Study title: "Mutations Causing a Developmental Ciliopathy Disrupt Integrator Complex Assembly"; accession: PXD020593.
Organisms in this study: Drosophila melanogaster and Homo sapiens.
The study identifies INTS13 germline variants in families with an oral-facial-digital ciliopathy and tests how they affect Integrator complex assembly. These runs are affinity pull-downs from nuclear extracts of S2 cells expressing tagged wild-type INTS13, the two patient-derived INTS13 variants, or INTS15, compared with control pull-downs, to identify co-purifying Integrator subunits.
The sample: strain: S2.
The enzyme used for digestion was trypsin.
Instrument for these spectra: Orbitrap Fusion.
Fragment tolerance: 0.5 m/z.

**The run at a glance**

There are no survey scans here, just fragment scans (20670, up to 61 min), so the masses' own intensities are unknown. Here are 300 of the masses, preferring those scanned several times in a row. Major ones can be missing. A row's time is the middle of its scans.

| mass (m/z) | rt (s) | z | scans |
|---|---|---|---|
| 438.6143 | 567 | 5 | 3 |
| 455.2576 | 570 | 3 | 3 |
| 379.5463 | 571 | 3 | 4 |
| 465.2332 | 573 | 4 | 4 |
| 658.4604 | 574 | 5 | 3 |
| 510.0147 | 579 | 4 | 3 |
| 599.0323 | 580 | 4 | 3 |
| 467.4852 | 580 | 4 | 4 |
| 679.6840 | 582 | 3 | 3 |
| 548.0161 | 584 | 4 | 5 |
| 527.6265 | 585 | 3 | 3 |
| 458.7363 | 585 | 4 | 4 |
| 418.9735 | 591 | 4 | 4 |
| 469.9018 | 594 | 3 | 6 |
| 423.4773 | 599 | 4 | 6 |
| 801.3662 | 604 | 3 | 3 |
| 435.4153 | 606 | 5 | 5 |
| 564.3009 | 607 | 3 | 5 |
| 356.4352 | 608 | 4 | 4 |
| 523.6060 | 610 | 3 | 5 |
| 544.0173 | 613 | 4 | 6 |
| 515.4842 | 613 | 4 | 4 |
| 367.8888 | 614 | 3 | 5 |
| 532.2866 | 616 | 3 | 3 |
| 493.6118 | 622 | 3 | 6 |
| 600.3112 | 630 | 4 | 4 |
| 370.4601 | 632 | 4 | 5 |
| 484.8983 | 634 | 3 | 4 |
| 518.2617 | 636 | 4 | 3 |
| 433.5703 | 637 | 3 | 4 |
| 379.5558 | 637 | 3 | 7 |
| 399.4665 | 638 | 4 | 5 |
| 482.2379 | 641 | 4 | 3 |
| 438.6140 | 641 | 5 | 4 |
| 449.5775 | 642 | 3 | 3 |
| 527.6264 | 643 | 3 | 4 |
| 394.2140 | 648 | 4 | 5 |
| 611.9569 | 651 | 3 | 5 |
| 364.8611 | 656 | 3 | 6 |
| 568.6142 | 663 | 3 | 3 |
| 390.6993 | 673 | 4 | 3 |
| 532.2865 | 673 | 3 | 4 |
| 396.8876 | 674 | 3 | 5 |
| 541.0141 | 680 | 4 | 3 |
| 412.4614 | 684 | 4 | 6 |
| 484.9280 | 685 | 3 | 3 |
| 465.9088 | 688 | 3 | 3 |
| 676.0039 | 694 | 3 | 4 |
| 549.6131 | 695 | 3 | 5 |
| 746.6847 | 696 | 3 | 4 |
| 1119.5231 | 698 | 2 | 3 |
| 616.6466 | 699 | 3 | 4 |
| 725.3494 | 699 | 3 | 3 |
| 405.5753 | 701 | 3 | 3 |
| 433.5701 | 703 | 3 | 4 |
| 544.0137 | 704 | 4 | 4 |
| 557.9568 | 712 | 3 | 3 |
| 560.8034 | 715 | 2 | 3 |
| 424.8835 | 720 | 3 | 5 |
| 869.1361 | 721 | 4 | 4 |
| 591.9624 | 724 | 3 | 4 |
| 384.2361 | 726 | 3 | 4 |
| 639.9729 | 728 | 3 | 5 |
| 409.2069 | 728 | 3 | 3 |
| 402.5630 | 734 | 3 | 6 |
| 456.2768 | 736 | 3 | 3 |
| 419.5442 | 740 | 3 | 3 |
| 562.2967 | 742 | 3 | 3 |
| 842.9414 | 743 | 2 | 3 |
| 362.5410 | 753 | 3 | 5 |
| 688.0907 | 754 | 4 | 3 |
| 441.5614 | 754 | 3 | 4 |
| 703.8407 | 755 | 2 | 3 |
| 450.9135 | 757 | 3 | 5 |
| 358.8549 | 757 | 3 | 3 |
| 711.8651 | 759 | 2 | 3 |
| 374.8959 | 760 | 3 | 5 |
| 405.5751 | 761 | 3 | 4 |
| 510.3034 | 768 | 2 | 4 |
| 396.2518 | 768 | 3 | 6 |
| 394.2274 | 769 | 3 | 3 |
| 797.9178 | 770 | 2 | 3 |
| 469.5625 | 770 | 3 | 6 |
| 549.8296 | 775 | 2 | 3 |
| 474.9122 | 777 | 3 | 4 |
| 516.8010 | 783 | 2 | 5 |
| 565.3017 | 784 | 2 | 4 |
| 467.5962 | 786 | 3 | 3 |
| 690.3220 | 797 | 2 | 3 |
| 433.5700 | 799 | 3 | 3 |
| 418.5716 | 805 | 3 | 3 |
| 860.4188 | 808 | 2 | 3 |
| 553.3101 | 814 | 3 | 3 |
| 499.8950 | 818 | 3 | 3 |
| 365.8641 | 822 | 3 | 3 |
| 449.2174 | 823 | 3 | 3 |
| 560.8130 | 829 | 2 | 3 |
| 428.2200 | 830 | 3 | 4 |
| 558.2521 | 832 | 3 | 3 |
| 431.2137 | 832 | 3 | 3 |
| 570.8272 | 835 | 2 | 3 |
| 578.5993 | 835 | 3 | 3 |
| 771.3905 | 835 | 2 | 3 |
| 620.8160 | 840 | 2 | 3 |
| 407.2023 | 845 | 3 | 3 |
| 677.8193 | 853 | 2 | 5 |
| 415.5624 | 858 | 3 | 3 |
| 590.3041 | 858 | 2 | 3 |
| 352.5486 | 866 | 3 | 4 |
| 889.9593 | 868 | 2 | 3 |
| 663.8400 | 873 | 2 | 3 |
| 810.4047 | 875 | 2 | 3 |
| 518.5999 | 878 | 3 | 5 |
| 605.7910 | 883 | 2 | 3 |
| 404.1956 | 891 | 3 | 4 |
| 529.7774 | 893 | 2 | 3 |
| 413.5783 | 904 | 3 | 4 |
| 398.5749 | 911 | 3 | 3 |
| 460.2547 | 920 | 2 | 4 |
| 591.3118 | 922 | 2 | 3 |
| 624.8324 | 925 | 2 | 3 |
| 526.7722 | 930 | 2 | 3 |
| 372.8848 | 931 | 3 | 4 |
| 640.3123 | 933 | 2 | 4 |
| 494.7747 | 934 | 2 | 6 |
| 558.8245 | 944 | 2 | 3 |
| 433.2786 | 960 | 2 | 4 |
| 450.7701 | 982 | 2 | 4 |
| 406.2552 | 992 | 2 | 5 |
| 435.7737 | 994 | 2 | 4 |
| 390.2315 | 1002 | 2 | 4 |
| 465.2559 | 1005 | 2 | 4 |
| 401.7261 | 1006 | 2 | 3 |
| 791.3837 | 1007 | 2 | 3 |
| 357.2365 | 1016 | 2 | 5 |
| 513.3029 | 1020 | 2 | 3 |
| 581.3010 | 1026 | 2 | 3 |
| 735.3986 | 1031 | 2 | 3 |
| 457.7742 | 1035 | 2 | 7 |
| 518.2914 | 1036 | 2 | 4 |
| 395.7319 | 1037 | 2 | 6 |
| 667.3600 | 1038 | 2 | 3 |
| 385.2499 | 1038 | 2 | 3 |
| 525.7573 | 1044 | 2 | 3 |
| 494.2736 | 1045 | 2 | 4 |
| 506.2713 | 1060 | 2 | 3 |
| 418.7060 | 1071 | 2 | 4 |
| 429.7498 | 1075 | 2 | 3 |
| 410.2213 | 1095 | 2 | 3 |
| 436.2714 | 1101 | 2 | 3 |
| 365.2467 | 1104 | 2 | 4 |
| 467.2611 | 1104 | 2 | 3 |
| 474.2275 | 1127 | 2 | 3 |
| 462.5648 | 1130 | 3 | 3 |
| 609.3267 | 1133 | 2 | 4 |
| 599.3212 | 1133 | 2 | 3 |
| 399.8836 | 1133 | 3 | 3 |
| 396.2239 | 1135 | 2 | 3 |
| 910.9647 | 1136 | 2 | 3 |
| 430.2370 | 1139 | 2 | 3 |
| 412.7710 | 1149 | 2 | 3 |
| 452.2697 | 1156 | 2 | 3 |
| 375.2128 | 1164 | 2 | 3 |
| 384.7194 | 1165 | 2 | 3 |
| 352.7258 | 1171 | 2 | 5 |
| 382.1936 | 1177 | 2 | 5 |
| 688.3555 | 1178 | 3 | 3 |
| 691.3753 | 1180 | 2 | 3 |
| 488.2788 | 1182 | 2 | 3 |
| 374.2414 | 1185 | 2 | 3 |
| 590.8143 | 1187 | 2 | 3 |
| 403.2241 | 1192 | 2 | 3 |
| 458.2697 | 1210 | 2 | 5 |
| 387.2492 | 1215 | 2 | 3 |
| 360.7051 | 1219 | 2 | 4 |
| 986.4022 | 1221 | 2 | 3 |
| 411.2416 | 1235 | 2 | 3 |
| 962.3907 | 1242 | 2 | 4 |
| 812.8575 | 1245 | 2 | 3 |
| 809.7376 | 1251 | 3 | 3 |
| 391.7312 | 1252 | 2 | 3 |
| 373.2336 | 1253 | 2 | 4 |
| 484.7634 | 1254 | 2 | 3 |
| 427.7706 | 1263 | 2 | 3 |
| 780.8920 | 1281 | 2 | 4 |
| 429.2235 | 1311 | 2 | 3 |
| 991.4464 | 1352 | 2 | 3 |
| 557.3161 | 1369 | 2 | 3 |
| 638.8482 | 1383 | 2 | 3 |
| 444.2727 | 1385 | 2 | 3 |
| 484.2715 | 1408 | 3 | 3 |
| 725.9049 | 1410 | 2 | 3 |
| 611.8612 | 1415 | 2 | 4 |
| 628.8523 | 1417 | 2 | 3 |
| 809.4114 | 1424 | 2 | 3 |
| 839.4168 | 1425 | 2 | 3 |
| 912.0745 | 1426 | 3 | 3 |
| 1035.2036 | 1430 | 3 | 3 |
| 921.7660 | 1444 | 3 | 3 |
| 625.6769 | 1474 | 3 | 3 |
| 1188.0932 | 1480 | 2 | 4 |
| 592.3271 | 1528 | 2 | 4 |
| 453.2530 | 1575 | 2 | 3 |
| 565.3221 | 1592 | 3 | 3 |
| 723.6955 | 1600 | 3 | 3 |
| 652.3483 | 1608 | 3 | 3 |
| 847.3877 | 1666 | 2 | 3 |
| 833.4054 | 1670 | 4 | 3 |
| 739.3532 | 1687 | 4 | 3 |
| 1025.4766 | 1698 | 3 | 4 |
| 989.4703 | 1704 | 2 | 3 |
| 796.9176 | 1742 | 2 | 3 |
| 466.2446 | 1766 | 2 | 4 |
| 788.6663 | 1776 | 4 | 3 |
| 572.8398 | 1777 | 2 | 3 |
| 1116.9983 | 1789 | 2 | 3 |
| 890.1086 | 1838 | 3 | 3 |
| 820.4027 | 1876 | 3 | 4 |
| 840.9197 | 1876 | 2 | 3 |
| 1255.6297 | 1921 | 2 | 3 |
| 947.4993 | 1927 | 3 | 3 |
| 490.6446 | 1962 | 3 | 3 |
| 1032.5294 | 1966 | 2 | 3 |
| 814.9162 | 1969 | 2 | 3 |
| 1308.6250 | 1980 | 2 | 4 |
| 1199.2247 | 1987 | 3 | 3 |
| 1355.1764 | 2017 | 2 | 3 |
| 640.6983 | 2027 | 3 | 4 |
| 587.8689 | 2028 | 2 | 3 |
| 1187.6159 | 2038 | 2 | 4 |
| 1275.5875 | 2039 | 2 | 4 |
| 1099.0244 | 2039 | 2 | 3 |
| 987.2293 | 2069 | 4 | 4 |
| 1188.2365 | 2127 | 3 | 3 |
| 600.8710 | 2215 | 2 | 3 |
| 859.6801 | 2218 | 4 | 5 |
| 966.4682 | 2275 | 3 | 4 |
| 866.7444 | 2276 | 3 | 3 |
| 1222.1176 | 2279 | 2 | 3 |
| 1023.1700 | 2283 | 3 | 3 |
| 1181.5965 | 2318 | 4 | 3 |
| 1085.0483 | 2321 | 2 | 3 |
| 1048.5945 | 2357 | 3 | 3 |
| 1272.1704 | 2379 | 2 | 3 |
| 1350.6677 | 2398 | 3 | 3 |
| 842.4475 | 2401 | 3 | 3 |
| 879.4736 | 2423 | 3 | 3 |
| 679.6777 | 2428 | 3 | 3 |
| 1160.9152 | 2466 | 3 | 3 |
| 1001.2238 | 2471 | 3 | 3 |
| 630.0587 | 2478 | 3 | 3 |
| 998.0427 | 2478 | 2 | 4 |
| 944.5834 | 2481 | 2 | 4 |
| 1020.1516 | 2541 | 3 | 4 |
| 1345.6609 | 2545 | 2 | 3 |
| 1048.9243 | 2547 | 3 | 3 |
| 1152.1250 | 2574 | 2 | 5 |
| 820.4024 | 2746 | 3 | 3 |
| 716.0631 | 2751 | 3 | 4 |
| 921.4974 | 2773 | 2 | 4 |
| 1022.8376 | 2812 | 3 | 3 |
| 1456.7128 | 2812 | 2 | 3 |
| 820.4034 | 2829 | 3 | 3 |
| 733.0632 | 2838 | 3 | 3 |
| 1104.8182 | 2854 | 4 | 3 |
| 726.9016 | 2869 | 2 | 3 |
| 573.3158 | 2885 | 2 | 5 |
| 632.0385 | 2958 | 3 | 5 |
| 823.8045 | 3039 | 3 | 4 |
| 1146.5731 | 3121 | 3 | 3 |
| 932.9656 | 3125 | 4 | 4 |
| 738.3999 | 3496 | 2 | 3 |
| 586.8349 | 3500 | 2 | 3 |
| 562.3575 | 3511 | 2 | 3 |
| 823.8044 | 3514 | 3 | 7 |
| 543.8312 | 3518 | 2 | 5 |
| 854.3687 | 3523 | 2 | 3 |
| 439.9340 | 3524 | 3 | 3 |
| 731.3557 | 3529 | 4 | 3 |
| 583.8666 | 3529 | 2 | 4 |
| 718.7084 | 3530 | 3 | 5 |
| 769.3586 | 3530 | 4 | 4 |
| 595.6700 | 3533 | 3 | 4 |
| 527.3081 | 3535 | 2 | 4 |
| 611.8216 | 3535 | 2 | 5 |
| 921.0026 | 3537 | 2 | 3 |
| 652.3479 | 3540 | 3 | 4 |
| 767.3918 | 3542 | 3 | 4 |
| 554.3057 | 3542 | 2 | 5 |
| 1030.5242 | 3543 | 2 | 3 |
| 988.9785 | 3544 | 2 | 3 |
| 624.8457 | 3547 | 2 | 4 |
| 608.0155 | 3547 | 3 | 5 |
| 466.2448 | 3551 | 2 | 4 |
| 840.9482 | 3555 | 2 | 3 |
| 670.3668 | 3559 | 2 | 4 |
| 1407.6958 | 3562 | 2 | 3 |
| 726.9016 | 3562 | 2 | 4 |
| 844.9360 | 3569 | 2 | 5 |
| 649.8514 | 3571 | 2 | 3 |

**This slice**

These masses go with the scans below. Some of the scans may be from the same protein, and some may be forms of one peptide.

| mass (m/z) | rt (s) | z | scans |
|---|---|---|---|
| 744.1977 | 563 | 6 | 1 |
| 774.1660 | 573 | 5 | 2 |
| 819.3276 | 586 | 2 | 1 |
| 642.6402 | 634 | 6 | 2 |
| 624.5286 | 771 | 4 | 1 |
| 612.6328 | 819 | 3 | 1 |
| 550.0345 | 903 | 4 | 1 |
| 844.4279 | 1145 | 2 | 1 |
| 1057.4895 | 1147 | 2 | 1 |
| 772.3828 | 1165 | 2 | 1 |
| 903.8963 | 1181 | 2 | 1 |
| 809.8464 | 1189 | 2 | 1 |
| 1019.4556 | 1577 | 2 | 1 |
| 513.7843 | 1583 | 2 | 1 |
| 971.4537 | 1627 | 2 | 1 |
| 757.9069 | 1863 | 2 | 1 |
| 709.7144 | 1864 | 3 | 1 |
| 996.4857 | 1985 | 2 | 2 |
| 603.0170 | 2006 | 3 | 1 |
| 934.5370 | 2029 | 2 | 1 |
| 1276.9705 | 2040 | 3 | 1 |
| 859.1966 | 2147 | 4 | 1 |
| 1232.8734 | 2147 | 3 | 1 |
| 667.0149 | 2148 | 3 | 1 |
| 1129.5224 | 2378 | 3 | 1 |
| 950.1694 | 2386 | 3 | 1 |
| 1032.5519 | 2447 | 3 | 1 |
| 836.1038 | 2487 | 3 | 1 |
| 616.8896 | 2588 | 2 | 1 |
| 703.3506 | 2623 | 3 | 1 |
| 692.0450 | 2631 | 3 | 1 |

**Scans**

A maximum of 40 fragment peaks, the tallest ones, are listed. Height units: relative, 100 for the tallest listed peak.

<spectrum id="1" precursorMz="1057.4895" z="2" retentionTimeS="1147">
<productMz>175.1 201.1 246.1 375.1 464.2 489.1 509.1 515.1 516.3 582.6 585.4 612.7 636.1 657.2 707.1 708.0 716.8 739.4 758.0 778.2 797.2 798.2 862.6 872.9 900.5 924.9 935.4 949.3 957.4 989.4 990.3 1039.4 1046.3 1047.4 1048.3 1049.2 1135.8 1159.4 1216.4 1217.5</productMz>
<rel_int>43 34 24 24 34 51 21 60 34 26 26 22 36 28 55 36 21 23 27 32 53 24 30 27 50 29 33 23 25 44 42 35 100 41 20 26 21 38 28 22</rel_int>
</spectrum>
Peak assignments:
* 1046.3 = y10
* 515.1 = a7
* 707.1 = y6
* 489.1 = y4
* 900.5 = y21 2+
* 989.4 = y9
* 175.1 = y1
* 1047.4 = y10 M+1
* 1159.4 = y11
* 636.1 = y5
* 201.1 = b2
* 778.2 = y7
* 657.2 = b9
* 1216.4 = y12
* 758.0 = y16 2+
* 1049.2 = parent-NH3 2+
* 957.4 = y22 2+
* 246.1 = y2
* 375.1 = y3
* 1217.5 = y12 M+1
Suggested sequence: AENGGGGGGPGSGLGPNAAFNEAR
Assignment confidence: 99%

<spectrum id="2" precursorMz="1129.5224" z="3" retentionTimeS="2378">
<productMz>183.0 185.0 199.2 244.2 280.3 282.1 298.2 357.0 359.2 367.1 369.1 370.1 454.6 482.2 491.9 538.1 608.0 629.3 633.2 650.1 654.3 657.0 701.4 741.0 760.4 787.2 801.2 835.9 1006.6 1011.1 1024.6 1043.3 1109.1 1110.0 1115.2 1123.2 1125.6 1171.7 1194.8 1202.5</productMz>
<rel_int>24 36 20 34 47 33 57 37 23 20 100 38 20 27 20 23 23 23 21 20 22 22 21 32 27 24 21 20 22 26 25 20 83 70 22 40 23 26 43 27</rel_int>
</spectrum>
Peak assignments:
* 369.1 = b4
* 1109.1 = y17 2+
* 298.2 = b3
* 1123.2 = parent-H2O 3+
* 185.0 = b2
* 760.4 = y5
* 482.2 = y3 or b5
* 1011.1 = y15 2+
* 629.3 = y4
Suggested sequence: SPIALGETNDGLPVSIC(+57.02)EDVFHC(+57.02)LMFFC(+57.02)R at M+2
Assignment confidence: 85%

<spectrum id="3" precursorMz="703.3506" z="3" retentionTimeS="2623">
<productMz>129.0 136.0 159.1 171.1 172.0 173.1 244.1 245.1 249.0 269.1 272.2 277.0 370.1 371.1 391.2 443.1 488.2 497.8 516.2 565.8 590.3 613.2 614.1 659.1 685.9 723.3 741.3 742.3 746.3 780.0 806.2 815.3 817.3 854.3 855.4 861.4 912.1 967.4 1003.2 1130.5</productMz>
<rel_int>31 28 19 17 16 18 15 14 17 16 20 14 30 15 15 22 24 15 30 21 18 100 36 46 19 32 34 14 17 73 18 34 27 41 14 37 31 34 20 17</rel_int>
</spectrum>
Peak assignments:
* 854.3 = y14 2+
* 815.3 = y7
* 967.4 = b17 2+
* 723.3 = b13-H2O 2+
* 516.2 = y4
* 136.0 = immonium Y
* 272.2 = y2 or b3
* 806.2 = b7
* 244.1 = a3
Suggested sequence: SPSELYELTC(+57.02)LIGELMPR
Assignment confidence: 90%

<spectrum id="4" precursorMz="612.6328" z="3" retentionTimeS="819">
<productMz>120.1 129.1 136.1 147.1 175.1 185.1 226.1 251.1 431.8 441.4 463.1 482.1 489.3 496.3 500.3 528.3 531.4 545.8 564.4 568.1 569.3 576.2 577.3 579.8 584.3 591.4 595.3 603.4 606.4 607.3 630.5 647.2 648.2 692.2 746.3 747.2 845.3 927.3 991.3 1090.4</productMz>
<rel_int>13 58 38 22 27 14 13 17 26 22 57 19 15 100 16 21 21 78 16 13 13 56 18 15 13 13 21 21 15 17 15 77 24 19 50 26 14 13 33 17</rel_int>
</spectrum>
Peak assignments:
* 496.3 = b9 2+
* 545.8 = b10 2+
* 647.2 = y6
* 463.1 = y4
* 576.2 = y5
* 746.3 = y7
* 991.3 = b9
* 175.1 = y1
* 431.8 = b8 2+
* 648.2 = y6 M+1
* 595.3 = b11 2+
* 577.3 = y5 M+1
* 251.1 = b2
* 1090.4 = b10
* 845.3 = y8
Suggested sequence: LHNSHSADEVVAIGC(+57.02)AR
Assignment confidence: 99%

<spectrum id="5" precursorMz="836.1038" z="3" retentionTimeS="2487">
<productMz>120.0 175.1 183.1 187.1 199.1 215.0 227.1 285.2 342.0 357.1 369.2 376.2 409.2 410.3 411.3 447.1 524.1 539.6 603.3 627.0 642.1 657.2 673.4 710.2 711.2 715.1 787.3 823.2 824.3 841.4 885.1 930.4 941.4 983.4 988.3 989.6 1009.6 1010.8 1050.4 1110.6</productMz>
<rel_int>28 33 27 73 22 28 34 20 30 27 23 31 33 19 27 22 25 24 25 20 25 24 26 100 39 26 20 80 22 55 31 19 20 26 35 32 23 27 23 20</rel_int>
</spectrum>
Peak assignments:
* 710.2 = y5
* 823.2 = y6
* 711.2 = y5 M+1
* 227.1 = b2
* 175.1 = y1
* 409.2 = y3
* 120.0 = immonium F
* 715.1 = b6
* 524.1 = y4
* 1050.4 = y8
* 199.1 = a2
* 824.3 = y6 M+1
Suggested sequence: ILLDFLAVNAQEENLIWDYAR
Assignment confidence: 90%

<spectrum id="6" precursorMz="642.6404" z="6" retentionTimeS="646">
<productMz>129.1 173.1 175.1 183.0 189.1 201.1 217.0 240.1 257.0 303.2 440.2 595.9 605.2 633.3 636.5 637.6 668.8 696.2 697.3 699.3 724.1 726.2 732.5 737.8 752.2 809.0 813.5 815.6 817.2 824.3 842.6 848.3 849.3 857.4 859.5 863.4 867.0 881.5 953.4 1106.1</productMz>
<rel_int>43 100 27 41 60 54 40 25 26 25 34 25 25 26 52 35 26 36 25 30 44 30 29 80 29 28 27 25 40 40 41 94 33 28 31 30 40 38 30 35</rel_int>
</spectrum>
Peak assignments:
* 173.1 = a2
* 848.3 = y20 3+
* 737.8 = y17 3+
* 201.1 = b2
* 183.0 = b2-H2O
* 824.3 = y6
* 696.2 = y5
* 1106.1 = y17 2+
* 440.2 = y3
* 752.2 = b14 2+
* 175.1 = y1
* 668.8 = y10 2+
* 303.2 = y2
* 605.2 = y9 2+
Suggested sequence: LSEANANNMNHLPPHPQQQHQQQQQQQQQHQR
Assignment confidence: 90%

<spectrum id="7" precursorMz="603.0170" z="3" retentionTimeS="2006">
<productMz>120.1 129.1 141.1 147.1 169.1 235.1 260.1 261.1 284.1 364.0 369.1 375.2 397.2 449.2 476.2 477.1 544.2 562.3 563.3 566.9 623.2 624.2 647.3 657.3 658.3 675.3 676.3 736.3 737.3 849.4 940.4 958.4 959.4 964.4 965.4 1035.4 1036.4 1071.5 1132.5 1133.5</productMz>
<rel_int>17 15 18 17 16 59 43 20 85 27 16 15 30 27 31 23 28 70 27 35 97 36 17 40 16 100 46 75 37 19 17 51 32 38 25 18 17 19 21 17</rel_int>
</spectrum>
Peak assignments:
* 675.3 = b6
* 623.2 = y5
* 736.3 = y6 or y13 2+
* 562.3 = b5
* 235.1 = b2
* 958.4 = b9
* 676.3 = b6 M+1
* 260.1 = y2
* 657.3 = b6-H2O or b12-H2O 2+
* 964.4 = y8
* 624.2 = y5 M+1
* 566.9 = y10 2+
* 959.4 = b9 M+1
* 476.2 = y4
* 544.2 = b5-H2O
* 449.2 = b4
* 563.3 = b5 M+1
* 965.4 = y8 M+1
* 1132.5 = y10
* 1071.5 = b10
* 849.4 = y7
* 1035.4 = y9
* 120.1 = immonium F
* 147.1 = y1
* 647.3 = a6
* 1133.5 = y10 M+1
* 940.4 = b9-H2O
* 369.1 = y6 2+
* 169.1 = b3 2+
* 375.2 = y3
* 129.1 = y1-H2O
Suggested sequence: HPTIILPADIIFTDLK
Assignment confidence: 99%

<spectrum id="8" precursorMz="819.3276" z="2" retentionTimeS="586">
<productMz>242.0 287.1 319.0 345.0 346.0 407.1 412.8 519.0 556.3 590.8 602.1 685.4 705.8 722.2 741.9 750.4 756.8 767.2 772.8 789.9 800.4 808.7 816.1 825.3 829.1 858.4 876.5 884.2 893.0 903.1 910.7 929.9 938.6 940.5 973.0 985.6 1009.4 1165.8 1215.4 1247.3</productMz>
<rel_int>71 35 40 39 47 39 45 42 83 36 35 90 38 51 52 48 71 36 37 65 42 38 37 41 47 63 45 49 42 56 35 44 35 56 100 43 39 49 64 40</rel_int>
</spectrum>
Peak assignments: nothing assigned
Suggested sequence: no confident match

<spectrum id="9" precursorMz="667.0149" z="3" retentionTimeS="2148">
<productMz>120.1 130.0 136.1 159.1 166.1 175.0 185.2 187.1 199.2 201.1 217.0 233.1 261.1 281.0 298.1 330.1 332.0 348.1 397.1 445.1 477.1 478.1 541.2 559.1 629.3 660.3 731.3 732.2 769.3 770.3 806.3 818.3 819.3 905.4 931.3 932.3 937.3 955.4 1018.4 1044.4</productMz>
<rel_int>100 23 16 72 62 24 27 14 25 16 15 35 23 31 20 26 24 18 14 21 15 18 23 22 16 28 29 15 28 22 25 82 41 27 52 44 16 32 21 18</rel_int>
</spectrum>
Peak assignments:
* 818.3 = y7
* 159.1 = immonium W
* 931.3 = y8
* 819.3 = y7 M+1
* 955.4 = b8
* 731.3 = y6
* 769.3 = b7
* 660.3 = y5
* 175.0 = y1
* 541.2 = b5-H2O
* 559.1 = b5
* 478.1 = b8 2+
* 1044.4 = y9
* 732.2 = y6 M+1
* 217.0 = y3 2+
Suggested sequence: C(+57.02)PTSIPLWILSANLEER
Assignment confidence: 99%

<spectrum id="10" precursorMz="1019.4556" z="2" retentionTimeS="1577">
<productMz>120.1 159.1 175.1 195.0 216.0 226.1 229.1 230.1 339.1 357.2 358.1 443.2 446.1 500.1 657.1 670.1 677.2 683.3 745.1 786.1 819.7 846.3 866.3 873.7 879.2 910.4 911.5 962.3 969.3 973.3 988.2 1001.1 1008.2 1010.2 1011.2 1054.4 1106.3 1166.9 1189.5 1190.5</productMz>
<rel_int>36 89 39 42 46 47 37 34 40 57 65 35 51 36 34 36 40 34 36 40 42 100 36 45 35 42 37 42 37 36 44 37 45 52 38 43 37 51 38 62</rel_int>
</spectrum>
Peak assignments:
* 846.3 = y14 2+
* 159.1 = immonium W
* 1010.2 = parent-H2O 2+
* 446.1 = y4
* 175.1 = y1
* 1189.5 = y10
* 745.1 = y6
* 973.3 = y8
Suggested sequence: GC(+57.02)EM(+15.99)NIQSEDLWLEAAR
Assignment confidence: 90%

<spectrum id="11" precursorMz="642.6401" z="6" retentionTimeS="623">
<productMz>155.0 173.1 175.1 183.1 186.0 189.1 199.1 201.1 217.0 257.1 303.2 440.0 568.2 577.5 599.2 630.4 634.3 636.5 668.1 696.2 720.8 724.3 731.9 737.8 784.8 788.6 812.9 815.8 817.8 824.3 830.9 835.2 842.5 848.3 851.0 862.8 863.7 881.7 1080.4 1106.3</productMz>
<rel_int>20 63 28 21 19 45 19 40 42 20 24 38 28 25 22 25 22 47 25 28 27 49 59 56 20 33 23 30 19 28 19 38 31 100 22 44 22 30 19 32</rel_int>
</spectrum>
The same precursor as scan 6 and at about the same time. Shared peaks include scan 6's y1, y2, y3, y5, y6, y17 2+, y17 3+ and y20 3+.
Peak assignments:
* 848.3 = y20 3+
* 173.1 = a2
* 737.8 = y17 3+
* 201.1 = b2
* 440.0 = y3
* 1106.3 = y17 2+
* 881.7 = b23 3+
* 815.8 = y19 3+
* 568.2 = y4
* 175.1 = y1
* 824.3 = y6
* 696.2 = y5
* 303.2 = y2
* 599.2 = b11 2+
* 183.1 = b2-H2O
* 1080.4 = y8
Suggested sequence: LSEANANNMNHLPPHPQQQHQQQQQQQQQHQR
Assignment confidence: 90%

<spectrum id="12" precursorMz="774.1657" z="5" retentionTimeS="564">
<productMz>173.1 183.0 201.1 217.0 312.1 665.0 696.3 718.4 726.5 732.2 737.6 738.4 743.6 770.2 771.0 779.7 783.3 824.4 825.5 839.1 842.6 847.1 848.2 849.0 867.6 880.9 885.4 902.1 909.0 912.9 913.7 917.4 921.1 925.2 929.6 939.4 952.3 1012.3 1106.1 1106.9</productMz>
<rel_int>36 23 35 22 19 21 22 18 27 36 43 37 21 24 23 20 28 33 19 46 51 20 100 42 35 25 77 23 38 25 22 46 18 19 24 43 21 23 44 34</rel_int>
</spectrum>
Compared with scan 6, this peptide measures about 15.99 Da heavier. Recurring here: scan 6's b2, y5, y6, y17 2+ and y20 3+.
Peak assignments:
* 848.2 = y20 3+
* 1106.1 = y17 2+
* 173.1 = a2
* 201.1 = b2
* 824.4 = y6
* 929.6 = y14 2+
* 183.0 = b2-H2O
* 696.3 = y5
* 952.3 = y7
* 825.5 = y6 M+1
* 312.1 = b3-H2O
Suggested sequence: LSEANANNM(+15.99)NHLPPHPQQQHQQQQQQQQQHQR
Assignment confidence: 90%

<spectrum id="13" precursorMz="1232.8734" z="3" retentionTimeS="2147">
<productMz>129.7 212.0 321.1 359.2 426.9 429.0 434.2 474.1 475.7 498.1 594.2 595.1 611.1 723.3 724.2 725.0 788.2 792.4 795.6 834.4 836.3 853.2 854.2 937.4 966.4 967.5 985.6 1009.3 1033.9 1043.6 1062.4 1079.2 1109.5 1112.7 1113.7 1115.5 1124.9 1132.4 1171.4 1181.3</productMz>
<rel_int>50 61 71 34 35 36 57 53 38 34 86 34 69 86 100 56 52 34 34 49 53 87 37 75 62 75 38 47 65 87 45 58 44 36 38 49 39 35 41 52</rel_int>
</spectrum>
Peak assignments:
* 724.2 = b6
* 853.2 = b7
* 1043.6 = b18 2+
* 594.2 = y5
* 723.3 = y6
* 937.4 = y8
* 321.1 = y3
* 611.1 = b5
* 966.4 = b8
* 434.2 = y4
* 725.0 = b6 M+1
* 836.3 = y7
* 1181.3 = y10
* 1062.4 = b9-NH3
* 854.2 = b7 M+1
* 498.1 = b4
* 595.1 = y5 M+1
Suggested sequence: NMDHIIEILDDSESPNFDSEDVDETIEC(+57.02)ISSK
Assignment confidence: 90%

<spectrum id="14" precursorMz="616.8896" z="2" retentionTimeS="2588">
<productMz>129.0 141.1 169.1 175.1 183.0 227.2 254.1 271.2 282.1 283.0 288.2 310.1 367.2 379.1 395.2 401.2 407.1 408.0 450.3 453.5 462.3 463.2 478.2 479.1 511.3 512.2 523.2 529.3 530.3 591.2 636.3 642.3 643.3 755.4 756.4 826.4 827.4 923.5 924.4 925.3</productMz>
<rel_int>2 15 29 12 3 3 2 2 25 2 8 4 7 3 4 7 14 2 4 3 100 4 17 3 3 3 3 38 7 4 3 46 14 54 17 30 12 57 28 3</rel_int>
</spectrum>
Peak assignments:
* 462.3 = y8 2+
* 923.5 = y8
* 755.4 = y6
* 642.3 = y5
* 529.3 = y4
* 826.4 = y7
* 924.4 = y8 M+1
* 282.1 = a3
* 756.4 = y6 M+1
* 478.2 = b5
* 643.3 = y5 M+1
* 407.1 = b4
* 827.4 = y7 M+1
* 175.1 = y1
* 288.2 = y2
* 530.3 = y4 M+1
* 401.2 = y3
* 310.1 = b3
* 450.3 = a5
* 591.2 = b6
* 512.2 = y4-NH3
* 479.1 = b5 M+1
* 379.1 = a4
* 183.0 = a2
* 511.3 = y4-H2O
* 408.0 = b4 M+1
Suggested sequence: (-17.03)-QVVPALIQLLR
Assignment confidence: 99%

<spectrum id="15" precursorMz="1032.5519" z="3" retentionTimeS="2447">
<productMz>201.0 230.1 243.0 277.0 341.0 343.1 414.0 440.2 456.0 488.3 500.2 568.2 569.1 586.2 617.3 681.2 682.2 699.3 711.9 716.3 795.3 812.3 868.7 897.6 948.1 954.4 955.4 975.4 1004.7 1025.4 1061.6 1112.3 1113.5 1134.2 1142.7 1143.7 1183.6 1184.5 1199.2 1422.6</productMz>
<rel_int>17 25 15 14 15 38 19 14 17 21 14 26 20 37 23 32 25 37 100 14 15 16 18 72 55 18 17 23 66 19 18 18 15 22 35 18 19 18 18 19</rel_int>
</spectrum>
Peak assignments:
* 711.9 = y14 2+
* 897.6 = y18 2+
* 1004.7 = y20 2+
* 948.1 = y19 2+
* 343.1 = b3
* 586.2 = b6
* 699.3 = b7
* 1142.7 = y22 2+
* 681.2 = b7-H2O
* 568.2 = b6-H2O
* 975.4 = b9
* 617.3 = y5
* 488.3 = y4
* 1422.6 = y14
* 1183.6 = y11
* 1025.4 = y9
* 414.0 = b4
* 868.7 = y17 2+
* 954.4 = y8
* 1199.2 = y23 2+
* 812.3 = b8 or y16 2+
* 243.0 = b5 2+
* 795.3 = b8-NH3
* 716.3 = y6
Suggested sequence: NDIAATLLYLLTGNAEPAAASATHVELISR
Assignment confidence: 99%

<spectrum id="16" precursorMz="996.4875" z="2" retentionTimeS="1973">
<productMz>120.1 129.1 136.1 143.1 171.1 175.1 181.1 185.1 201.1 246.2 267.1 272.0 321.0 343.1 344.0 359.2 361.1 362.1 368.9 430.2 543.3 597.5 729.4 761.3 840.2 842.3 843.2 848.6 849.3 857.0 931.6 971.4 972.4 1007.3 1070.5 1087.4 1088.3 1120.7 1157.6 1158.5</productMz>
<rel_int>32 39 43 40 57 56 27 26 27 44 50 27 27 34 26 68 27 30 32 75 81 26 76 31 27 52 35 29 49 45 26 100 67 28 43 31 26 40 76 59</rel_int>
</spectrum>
Peak assignments:
* 971.4 = y8
* 543.3 = y5
* 1157.6 = y10
* 729.4 = y6
* 430.2 = y4
* 359.2 = y3
* 972.4 = y8 M+1
* 1158.5 = y10 M+1
* 171.1 = b2
* 175.1 = y1
* 842.3 = y7
* 246.2 = y2
* 1070.5 = y9
* 143.1 = a2
* 843.2 = y7 M+1
* 272.0 = a3
Suggested sequence: AVEC(+57.02)C(+57.02)NTSVELWLALAR
Assignment confidence: 99%

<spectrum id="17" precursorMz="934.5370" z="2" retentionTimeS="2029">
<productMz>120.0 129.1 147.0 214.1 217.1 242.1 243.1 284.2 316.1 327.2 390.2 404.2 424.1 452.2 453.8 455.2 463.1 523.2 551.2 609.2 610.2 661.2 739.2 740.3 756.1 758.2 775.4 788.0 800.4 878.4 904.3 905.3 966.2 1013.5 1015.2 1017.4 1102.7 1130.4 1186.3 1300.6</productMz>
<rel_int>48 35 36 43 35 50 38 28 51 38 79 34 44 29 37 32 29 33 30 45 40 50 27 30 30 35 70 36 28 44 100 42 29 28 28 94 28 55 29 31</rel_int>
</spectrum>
Peak assignments:
* 242.1 = b3
* 878.4 = y17 2+
* 214.1 = a3
* 147.0 = y1
* 129.1 = y1-H2O
* 1300.6 = y12
* 756.1 = b8
* 452.2 = b5-NH3
* 1013.5 = y9
* 800.4 = y7
* 739.2 = b8-NH3
Suggested sequence: LAGLNVGMVNVINAEIIK
Assignment confidence: 90%

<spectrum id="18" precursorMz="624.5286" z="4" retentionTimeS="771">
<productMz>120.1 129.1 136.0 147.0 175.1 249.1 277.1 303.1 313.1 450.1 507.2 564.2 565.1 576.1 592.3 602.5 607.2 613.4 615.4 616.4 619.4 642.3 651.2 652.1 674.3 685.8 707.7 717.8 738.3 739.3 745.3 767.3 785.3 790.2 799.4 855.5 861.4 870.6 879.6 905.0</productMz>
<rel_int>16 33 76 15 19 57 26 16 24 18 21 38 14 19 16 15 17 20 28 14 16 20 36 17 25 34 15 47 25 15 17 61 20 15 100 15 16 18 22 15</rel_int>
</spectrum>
Peak assignments:
* 136.0 = immonium Y
* 564.2 = y6 or y12 2+
* 651.2 = y7
* 129.1 = a1
* 277.1 = b2-NH3
* 738.3 = y8 or b6
* 313.1 = b5 2+
* 879.6 = y18 2+ or b16 2+
* 507.2 = y5
* 785.3 = b14 2+
* 175.1 = y1
* 450.1 = y4
* 652.1 = y7 M+1
* 607.2 = b5-H2O
* 303.1 = y3
* 120.1 = immonium F
Suggested sequence: RHDESLGSYADHNSSTSSGGFAGR
Assignment confidence: 90%

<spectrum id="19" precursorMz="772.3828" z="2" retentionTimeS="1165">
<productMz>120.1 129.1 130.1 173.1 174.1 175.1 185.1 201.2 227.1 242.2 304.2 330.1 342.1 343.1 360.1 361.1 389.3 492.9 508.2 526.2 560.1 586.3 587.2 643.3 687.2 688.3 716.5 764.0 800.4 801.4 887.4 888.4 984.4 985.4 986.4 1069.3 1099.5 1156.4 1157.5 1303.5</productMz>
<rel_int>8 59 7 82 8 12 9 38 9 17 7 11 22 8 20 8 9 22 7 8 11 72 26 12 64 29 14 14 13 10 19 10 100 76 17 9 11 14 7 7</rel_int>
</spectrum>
Peak assignments:
* 984.4 = y10
* 173.1 = a2
* 985.4 = y10 M+1
* 586.3 = y6
* 687.2 = y7
* 201.2 = b2
* 688.3 = y7 M+1
* 587.2 = y6 M+1
* 492.9 = y10 2+
* 887.4 = y9
* 800.4 = y8
* 175.1 = y1
* 1099.5 = y11
* 330.1 = b3
* 560.1 = b5
* 888.4 = y9 M+1
Suggested sequence: SIEDDPSITPGSVAR
Assignment confidence: 99%

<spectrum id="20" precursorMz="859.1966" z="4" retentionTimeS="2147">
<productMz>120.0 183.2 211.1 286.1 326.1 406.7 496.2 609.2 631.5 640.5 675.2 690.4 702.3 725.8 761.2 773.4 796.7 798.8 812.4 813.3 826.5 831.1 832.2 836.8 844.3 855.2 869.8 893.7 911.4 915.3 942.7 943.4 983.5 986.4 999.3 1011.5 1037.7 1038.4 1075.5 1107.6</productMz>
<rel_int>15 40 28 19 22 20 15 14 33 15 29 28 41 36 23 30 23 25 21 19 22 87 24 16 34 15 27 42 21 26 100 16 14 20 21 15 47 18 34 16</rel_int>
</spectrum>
Peak assignments:
* 942.7 = y23 3+
* 1037.7 = y26 3+
* 893.7 = y22 3+
* 183.2 = a2
* 1075.5 = y27 3+
* 675.2 = y4
* 211.1 = b2
* 869.8 = y21 3+
* 999.3 = y25 3+
* 911.4 = y6
* 812.4 = y5
* 406.7 = y5 2+
* 1107.6 = y28 3+
* 836.8 = y20 3+
* 496.2 = b5
* 120.0 = immonium F
* 983.5 = y15 2+
* 609.2 = b6
Suggested sequence: LPLDGIFAVDSLLDRPTLNTQDQVHWQWR
Assignment confidence: 99%

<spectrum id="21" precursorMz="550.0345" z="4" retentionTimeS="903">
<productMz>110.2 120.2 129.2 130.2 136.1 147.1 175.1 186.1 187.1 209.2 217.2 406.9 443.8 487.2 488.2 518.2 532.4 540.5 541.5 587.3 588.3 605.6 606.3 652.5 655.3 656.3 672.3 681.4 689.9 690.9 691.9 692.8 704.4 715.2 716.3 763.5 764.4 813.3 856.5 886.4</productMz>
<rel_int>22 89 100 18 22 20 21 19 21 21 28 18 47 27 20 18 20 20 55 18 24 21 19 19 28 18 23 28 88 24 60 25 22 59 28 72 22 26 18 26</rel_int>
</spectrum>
Peak assignments:
* 129.2 = y1-H2O
* 120.2 = immonium F
* 689.9 = y12 2+
* 763.5 = y13 2+
* 655.3 = b6-NH3
* 813.3 = y7 or y14 2+
* 672.3 = b6
* 110.2 = immonium H
* 147.1 = y1
* 856.5 = y15 2+
Suggested sequence: IKPFSVFGEQNHSSNQHIK
Assignment confidence: 90%

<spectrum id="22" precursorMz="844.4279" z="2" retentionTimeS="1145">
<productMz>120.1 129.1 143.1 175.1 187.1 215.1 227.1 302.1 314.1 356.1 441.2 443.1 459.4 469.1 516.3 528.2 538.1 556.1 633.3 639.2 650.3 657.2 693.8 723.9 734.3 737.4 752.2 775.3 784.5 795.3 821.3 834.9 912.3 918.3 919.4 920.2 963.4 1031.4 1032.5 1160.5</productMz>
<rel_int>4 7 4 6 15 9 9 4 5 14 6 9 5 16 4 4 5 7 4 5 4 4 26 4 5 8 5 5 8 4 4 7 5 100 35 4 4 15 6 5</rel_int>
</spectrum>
Peak assignments:
* 918.3 = y10
* 919.4 = y10 M+1
* 693.8 = y14 2+
* 1031.4 = y11
* 187.1 = a2
* 215.1 = b2
* 737.4 = y15 2+
* 175.1 = y1
* 1032.5 = y11 M+1
* 441.2 = y5-H2O
* 752.2 = b7-H2O
* 639.2 = b6-H2O
* 734.3 = y8
* 1160.5 = y12
* 633.3 = y7
* 821.3 = y9
* 657.2 = b6
* 516.3 = y11 2+
* 302.1 = b3
Suggested sequence: TISPEELPSTSSAAAAR
Assignment confidence: 99%

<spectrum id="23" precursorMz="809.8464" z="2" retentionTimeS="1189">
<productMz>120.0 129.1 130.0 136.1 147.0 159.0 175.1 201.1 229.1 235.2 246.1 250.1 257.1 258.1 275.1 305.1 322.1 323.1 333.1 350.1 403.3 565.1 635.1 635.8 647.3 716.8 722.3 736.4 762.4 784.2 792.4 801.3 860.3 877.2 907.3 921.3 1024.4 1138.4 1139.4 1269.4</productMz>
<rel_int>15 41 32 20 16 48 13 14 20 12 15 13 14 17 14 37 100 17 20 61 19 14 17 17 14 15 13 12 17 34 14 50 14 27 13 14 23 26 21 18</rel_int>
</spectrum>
Peak assignments:
* 322.1 = a2
* 350.1 = b2
* 129.1 = y1-H2O
* 877.2 = y7
* 1138.4 = y9
* 1024.4 = y8
* 1139.4 = y9 M+1
* 136.1 = immonium Y
* 403.3 = y3
* 1269.4 = y10
* 258.1 = y2-NH3
* 762.4 = y6
* 635.1 = y10 2+
* 147.0 = y1
* 716.8 = y11 2+
* 120.0 = immonium F
* 860.3 = y7-NH3
* 647.3 = y5
* 275.1 = y2
* 257.1 = y2-H2O
Suggested sequence: WYMNFDDDEKQK
Assignment confidence: 99%

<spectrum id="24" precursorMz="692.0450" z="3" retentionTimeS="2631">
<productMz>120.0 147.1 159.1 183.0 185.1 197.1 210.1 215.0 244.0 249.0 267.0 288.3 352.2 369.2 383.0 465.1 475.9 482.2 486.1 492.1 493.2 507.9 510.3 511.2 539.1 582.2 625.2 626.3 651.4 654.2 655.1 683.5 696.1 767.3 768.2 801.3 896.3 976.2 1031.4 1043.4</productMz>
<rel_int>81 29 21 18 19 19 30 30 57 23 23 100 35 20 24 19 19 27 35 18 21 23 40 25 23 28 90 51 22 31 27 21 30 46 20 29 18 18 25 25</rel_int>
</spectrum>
Peak assignments: nothing assigned
Suggested sequence: unassigned

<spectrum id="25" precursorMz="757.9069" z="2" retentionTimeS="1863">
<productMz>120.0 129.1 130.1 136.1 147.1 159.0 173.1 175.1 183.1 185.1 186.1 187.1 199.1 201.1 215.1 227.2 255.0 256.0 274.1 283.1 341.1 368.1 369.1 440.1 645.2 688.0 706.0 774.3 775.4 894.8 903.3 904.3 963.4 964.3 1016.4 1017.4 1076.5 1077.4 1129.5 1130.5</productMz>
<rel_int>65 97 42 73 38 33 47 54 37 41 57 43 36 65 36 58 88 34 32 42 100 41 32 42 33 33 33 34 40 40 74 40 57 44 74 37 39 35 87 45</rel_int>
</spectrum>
Peak assignments:
* 255.0 = b3-H2O
* 1129.5 = y9
* 1016.4 = y8
* 903.3 = y7
* 186.1 = b2
* 175.1 = y1
* 1130.5 = y9 M+1
* 368.1 = b4-H2O
* 904.3 = y7 M+1
* 1017.4 = y8 M+1
* 774.3 = y6
* 645.2 = y5
Suggested sequence: NASILLEELDLER
Assignment confidence: 99%

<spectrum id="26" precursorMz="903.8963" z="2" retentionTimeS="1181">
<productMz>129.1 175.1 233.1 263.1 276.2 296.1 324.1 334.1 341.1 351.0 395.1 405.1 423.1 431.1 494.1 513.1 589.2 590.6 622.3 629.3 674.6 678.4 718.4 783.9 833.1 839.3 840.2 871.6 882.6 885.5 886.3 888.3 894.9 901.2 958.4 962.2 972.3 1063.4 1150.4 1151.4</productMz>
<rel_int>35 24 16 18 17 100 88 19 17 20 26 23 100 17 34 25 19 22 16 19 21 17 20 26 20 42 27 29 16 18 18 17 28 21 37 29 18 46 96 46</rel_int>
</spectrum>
Peak assignments:
* 296.1 = a2
* 423.1 = b3
* 1150.4 = y10
* 324.1 = b2
* 1063.4 = y9
* 1151.4 = y10 M+1
* 494.1 = b4
* 962.2 = y8
* 894.9 = parent-H2O 2+
* 395.1 = a3
* 175.1 = y1
* 405.1 = y3 or b3-H2O
* 718.4 = y6
* 833.1 = y7
* 589.2 = y5
* 276.2 = y2
Suggested sequence: C(+57.02)YVAYSTEDEAIETR
Assignment confidence: 99%

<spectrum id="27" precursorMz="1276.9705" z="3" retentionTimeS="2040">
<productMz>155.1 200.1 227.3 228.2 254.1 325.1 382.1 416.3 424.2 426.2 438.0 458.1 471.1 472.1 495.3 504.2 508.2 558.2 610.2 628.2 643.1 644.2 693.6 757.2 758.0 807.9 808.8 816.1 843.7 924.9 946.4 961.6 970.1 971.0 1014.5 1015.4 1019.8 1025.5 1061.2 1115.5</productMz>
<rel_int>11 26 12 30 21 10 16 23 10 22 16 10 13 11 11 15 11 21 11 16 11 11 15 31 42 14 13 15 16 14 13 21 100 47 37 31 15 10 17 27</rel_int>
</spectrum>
Peak assignments:
* 970.1 = y19 2+
* 1014.5 = y9
* 757.2 = y14 2+
* 228.2 = b2
* 1115.5 = y10
* 200.1 = a2
* 416.3 = y3
* 558.2 = b6
* 1061.2 = b11
* 628.2 = b7-NH3
* 1019.8 = y20 2+
* 816.1 = y7 or b9-NH3
* 807.9 = y15 2+
* 946.4 = b10
* 471.1 = b5
* 325.1 = b4-NH3
Suggested sequence: NLGGESSSTLDPSSGLASMVPGVATPGMLTPTGDLDLRK
Assignment confidence: 90%

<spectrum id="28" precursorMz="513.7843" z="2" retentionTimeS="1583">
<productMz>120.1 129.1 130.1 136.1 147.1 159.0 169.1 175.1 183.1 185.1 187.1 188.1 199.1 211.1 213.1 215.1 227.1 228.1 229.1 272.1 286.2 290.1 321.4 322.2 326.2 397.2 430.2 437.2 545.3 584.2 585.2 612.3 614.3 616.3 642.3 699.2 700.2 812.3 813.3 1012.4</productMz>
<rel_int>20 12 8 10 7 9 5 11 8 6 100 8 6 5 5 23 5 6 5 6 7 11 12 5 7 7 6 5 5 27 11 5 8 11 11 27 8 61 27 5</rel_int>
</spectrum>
Peak assignments:
* 187.1 = a2
* 812.3 = y6
* 813.3 = y6 M+1
* 699.2 = y5
* 584.2 = y4
* 215.1 = b2
* 120.1 = immonium F
* 175.1 = y1
* 585.2 = y4 M+1
* 136.1 = immonium Y
* 700.2 = y5 M+1
* 437.2 = y3
Suggested sequence: TIIDFVYR
Assignment confidence: 99%

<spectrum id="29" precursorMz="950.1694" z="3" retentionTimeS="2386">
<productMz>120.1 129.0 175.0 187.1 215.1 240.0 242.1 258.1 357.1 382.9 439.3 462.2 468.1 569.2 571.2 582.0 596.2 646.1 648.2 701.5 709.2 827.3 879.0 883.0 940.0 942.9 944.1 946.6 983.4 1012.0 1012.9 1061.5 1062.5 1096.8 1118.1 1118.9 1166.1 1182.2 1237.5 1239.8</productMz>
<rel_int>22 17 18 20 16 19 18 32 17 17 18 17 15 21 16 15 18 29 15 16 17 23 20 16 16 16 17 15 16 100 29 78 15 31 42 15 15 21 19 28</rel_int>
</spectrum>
Peak assignments:
* 1012.0 = y18 2+
* 1061.5 = y19 2+
* 1118.1 = y20 2+
* 258.1 = b3
* 646.1 = y5
* 1239.8 = y22 2+
* 1182.2 = y21 2+
* 240.0 = b3-H2O
* 1237.5 = y10
* 596.2 = b6-H2O
* 175.0 = y1
* 944.1 = parent-H2O 3+
* 129.0 = a2
* 709.2 = b7-H2O
* 983.4 = y17 2+
* 468.1 = b5-H2O
* 648.2 = b13-H2O 2+
Suggested sequence: VGTLDQLVGLSDDLGKLDTYVEQITR
Assignment confidence: 90%

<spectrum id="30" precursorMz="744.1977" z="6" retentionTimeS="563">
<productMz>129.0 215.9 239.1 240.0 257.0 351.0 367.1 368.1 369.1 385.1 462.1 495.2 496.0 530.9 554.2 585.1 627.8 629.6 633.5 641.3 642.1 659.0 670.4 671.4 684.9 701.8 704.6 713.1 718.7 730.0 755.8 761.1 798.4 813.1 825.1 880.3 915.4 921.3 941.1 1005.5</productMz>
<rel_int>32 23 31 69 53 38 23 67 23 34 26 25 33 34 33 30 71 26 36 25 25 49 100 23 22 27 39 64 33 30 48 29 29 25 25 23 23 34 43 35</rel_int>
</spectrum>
Peak assignments:
* 713.1 = b17 3+
* 755.8 = b18 3+
* 941.1 = b15 2+
* 129.0 = y1-H2O
* 798.4 = b19 3+
* 813.1 = b13 2+
* 641.3 = y5-H2O
* 215.9 = b2
* 915.4 = y7
* 684.9 = b11 2+
Suggested sequence: TNLHLQIHHHHQQQQQQQQQQQQQQQQQQQQQQQK
Assignment confidence: 90%

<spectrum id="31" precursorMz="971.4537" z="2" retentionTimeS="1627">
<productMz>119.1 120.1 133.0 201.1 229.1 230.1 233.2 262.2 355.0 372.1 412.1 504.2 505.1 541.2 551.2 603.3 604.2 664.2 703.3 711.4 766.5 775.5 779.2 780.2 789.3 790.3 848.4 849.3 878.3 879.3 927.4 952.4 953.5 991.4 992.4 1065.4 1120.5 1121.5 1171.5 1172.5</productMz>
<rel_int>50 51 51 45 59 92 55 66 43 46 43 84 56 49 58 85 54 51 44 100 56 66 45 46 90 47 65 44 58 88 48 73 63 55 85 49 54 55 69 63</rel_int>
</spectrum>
Peak assignments:
* 230.1 = b2
* 789.3 = y7
* 603.3 = y5
* 504.2 = y4
* 952.4 = y8
* 262.2 = y2
* 1065.4 = y9
* 790.3 = y7 M+1
Suggested sequence: TQGSDSGEDLYSVVLESR
Assignment confidence: 90%

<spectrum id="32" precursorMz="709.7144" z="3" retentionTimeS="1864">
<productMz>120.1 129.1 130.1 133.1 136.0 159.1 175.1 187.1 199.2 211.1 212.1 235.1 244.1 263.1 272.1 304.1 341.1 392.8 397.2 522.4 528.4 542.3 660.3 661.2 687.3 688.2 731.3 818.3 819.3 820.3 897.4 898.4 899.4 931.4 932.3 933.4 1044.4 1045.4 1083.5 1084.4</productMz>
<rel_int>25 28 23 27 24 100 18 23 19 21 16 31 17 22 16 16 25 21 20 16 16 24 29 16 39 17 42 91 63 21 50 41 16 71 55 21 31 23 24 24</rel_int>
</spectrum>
Relative to scan 9, this peptide measures about 128.10 Da heavier. The peaks in common include scan 9's y1, y5, y6, y7, y8 and y9. Moved by the same mass, divided by the ion's charge: that scan's b5 to 687.3 (b6 here), b7 to 897.4 (b8 here), b8 to 1083.5 (b9 here), b8 2+ to 542.3 (b9 2+ here).
Peak assignments:
* 159.1 = immonium W
* 818.3 = y7
* 931.4 = y8
* 897.4 = b8
* 731.3 = y6
* 687.3 = b6
* 1044.4 = y9
* 660.3 = y5
* 542.3 = b9 2+
* 1083.5 = b9
* 1045.4 = y9 M+1
* 392.8 = b7 2+
* 175.1 = y1
* 688.2 = b6 M+1
* 244.1 = b4 2+
* 661.2 = y5 M+1
* 304.1 = y2
Suggested sequence: KC(+57.02)PTSIPLWILSANLEER
Assignment confidence: 99%

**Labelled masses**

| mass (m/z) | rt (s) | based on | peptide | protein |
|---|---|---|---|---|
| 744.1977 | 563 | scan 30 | TNLHLQIHHHHQQQQQQQQQQQQQQQQQQQQQQQK | Smr |
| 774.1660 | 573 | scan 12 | LSEANANNM(+15.99)NHLPPHPQQQHQQQQQQQQQHQR | Smr |
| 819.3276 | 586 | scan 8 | not assigned | - |
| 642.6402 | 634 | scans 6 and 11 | LSEANANNMNHLPPHPQQQHQQQQQQQQQHQR | Smr |
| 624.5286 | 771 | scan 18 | RHDESLGSYADHNSSTSSGGFAGR | gw |
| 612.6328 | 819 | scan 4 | LHNSHSADEVVAIGC(+57.02)AR | LD21269p (Q9VSI1) |
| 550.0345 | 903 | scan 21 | IKPFSVFGEQNHSSNQHIK | Nipped-B |
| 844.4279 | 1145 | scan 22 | TISPEELPSTSSAAAAR | E3 ubiquitin-protein ligase (F6M9W0) |
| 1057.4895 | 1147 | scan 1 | AENGGGGGGPGSGLGPNAAFNEAR | Isha |
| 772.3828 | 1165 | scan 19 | SIEDDPSITPGSVAR | gw |
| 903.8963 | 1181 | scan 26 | C(+57.02)YVAYSTEDEAIETR | Acn |
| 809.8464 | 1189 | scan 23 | WYMNFDDDEKQK | AP-2sigma |
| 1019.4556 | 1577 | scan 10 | GC(+57.02)EM(+15.99)NIQSEDLWLEAAR | Prp6 |
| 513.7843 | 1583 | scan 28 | TIIDFVYR | psq |
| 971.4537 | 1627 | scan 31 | TQGSDSGEDLYSVVLESR | PolD3 |
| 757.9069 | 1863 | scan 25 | NASILLEELDLER | mask |
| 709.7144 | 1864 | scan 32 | KC(+57.02)PTSIPLWILSANLEER | Prp6 |
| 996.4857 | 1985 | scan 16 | AVEC(+57.02)C(+57.02)NTSVELWLALAR | Prp6 |
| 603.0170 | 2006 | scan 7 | HPTIILPADIIFTDLK | psq |
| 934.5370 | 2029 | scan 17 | LAGLNVGMVNVINAEIIK | gw |
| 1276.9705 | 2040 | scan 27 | NLGGESSSTLDPSSGLASMVPGVATPGMLTPTGDLDLRK | Prp6 |
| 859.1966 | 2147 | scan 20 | LPLDGIFAVDSLLDRPTLNTQDQVHWQWR | E3 ubiquitin-protein ligase (F6M9W0) |
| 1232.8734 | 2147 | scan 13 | NMDHIIEILDDSESPNFDSEDVDETIEC(+57.02)ISSK | Nipped-B |
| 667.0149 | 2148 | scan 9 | C(+57.02)PTSIPLWILSANLEER | Prp6 |
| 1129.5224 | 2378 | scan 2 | SPIALGETNDGLPVSIC(+57.02)EDVFHC(+57.02)LMFFC(+57.02)R at M+2 | Nipped-B |
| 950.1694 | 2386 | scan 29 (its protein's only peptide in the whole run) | VGTLDQLVGLSDDLGKLDTYVEQITR | Vha44 (rests on one peptide) |
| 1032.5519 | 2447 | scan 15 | NDIAATLLYLLTGNAEPAAASATHVELISR | E3 ubiquitin-protein ligase (F6M9W0) |
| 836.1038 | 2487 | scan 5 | ILLDFLAVNAQEENLIWDYAR | Nipped-B |
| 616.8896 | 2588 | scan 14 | (-17.03)-QVVPALIQLLR | E3 ubiquitin-protein ligase (F6M9W0) |
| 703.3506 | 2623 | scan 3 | SPSELYELTC(+57.02)LIGELMPR | E3 ubiquitin-protein ligase (F6M9W0) |
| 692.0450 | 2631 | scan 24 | not assigned | - |

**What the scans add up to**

- Scans 2, 5, 13 and 21: 4 peptides of Nipped-B protein (Nipped-B, Q7PLI2). These scans cover residues 504-535, 972-992, 1084-1102 and 1521-1549 of its 2077 residues.
- Scans 3, 14, 15, 20 and 22: 5 peptides of E3 ubiquitin-protein ligase (F6M9W0). These scans cover residues 230-246, 1126-1136 and 1338-1414 of its 3140 residues.
- Scans 6, 11, 12 and 30: 2 peptides of SANT domain protein SMRTER (Smr, Q9U4I2). These scans cover residues 81-115 and 422-453 of its 3469 residues.
- Scans 7 and 28: 2 peptides of Pipsqueak, isoform O (psq, A0A6M3Q7H0). These scans cover residues 71-94 of its 1170 residues.
- Scans 9, 10, 16, 27 and 32: 5 peptides of Pre-mRNA-processing factor 6 (Prp6, Q9VVU6). These scans cover residues 194-232, 325-341, 416-432 and 728-745 of its 931 residues.
- Scans 17, 18 and 19: 3 peptides of Protein Gawky (gw, Q8SY33). These scans cover residues 532-549, 598-621 and 974-988 of its 1384 residues.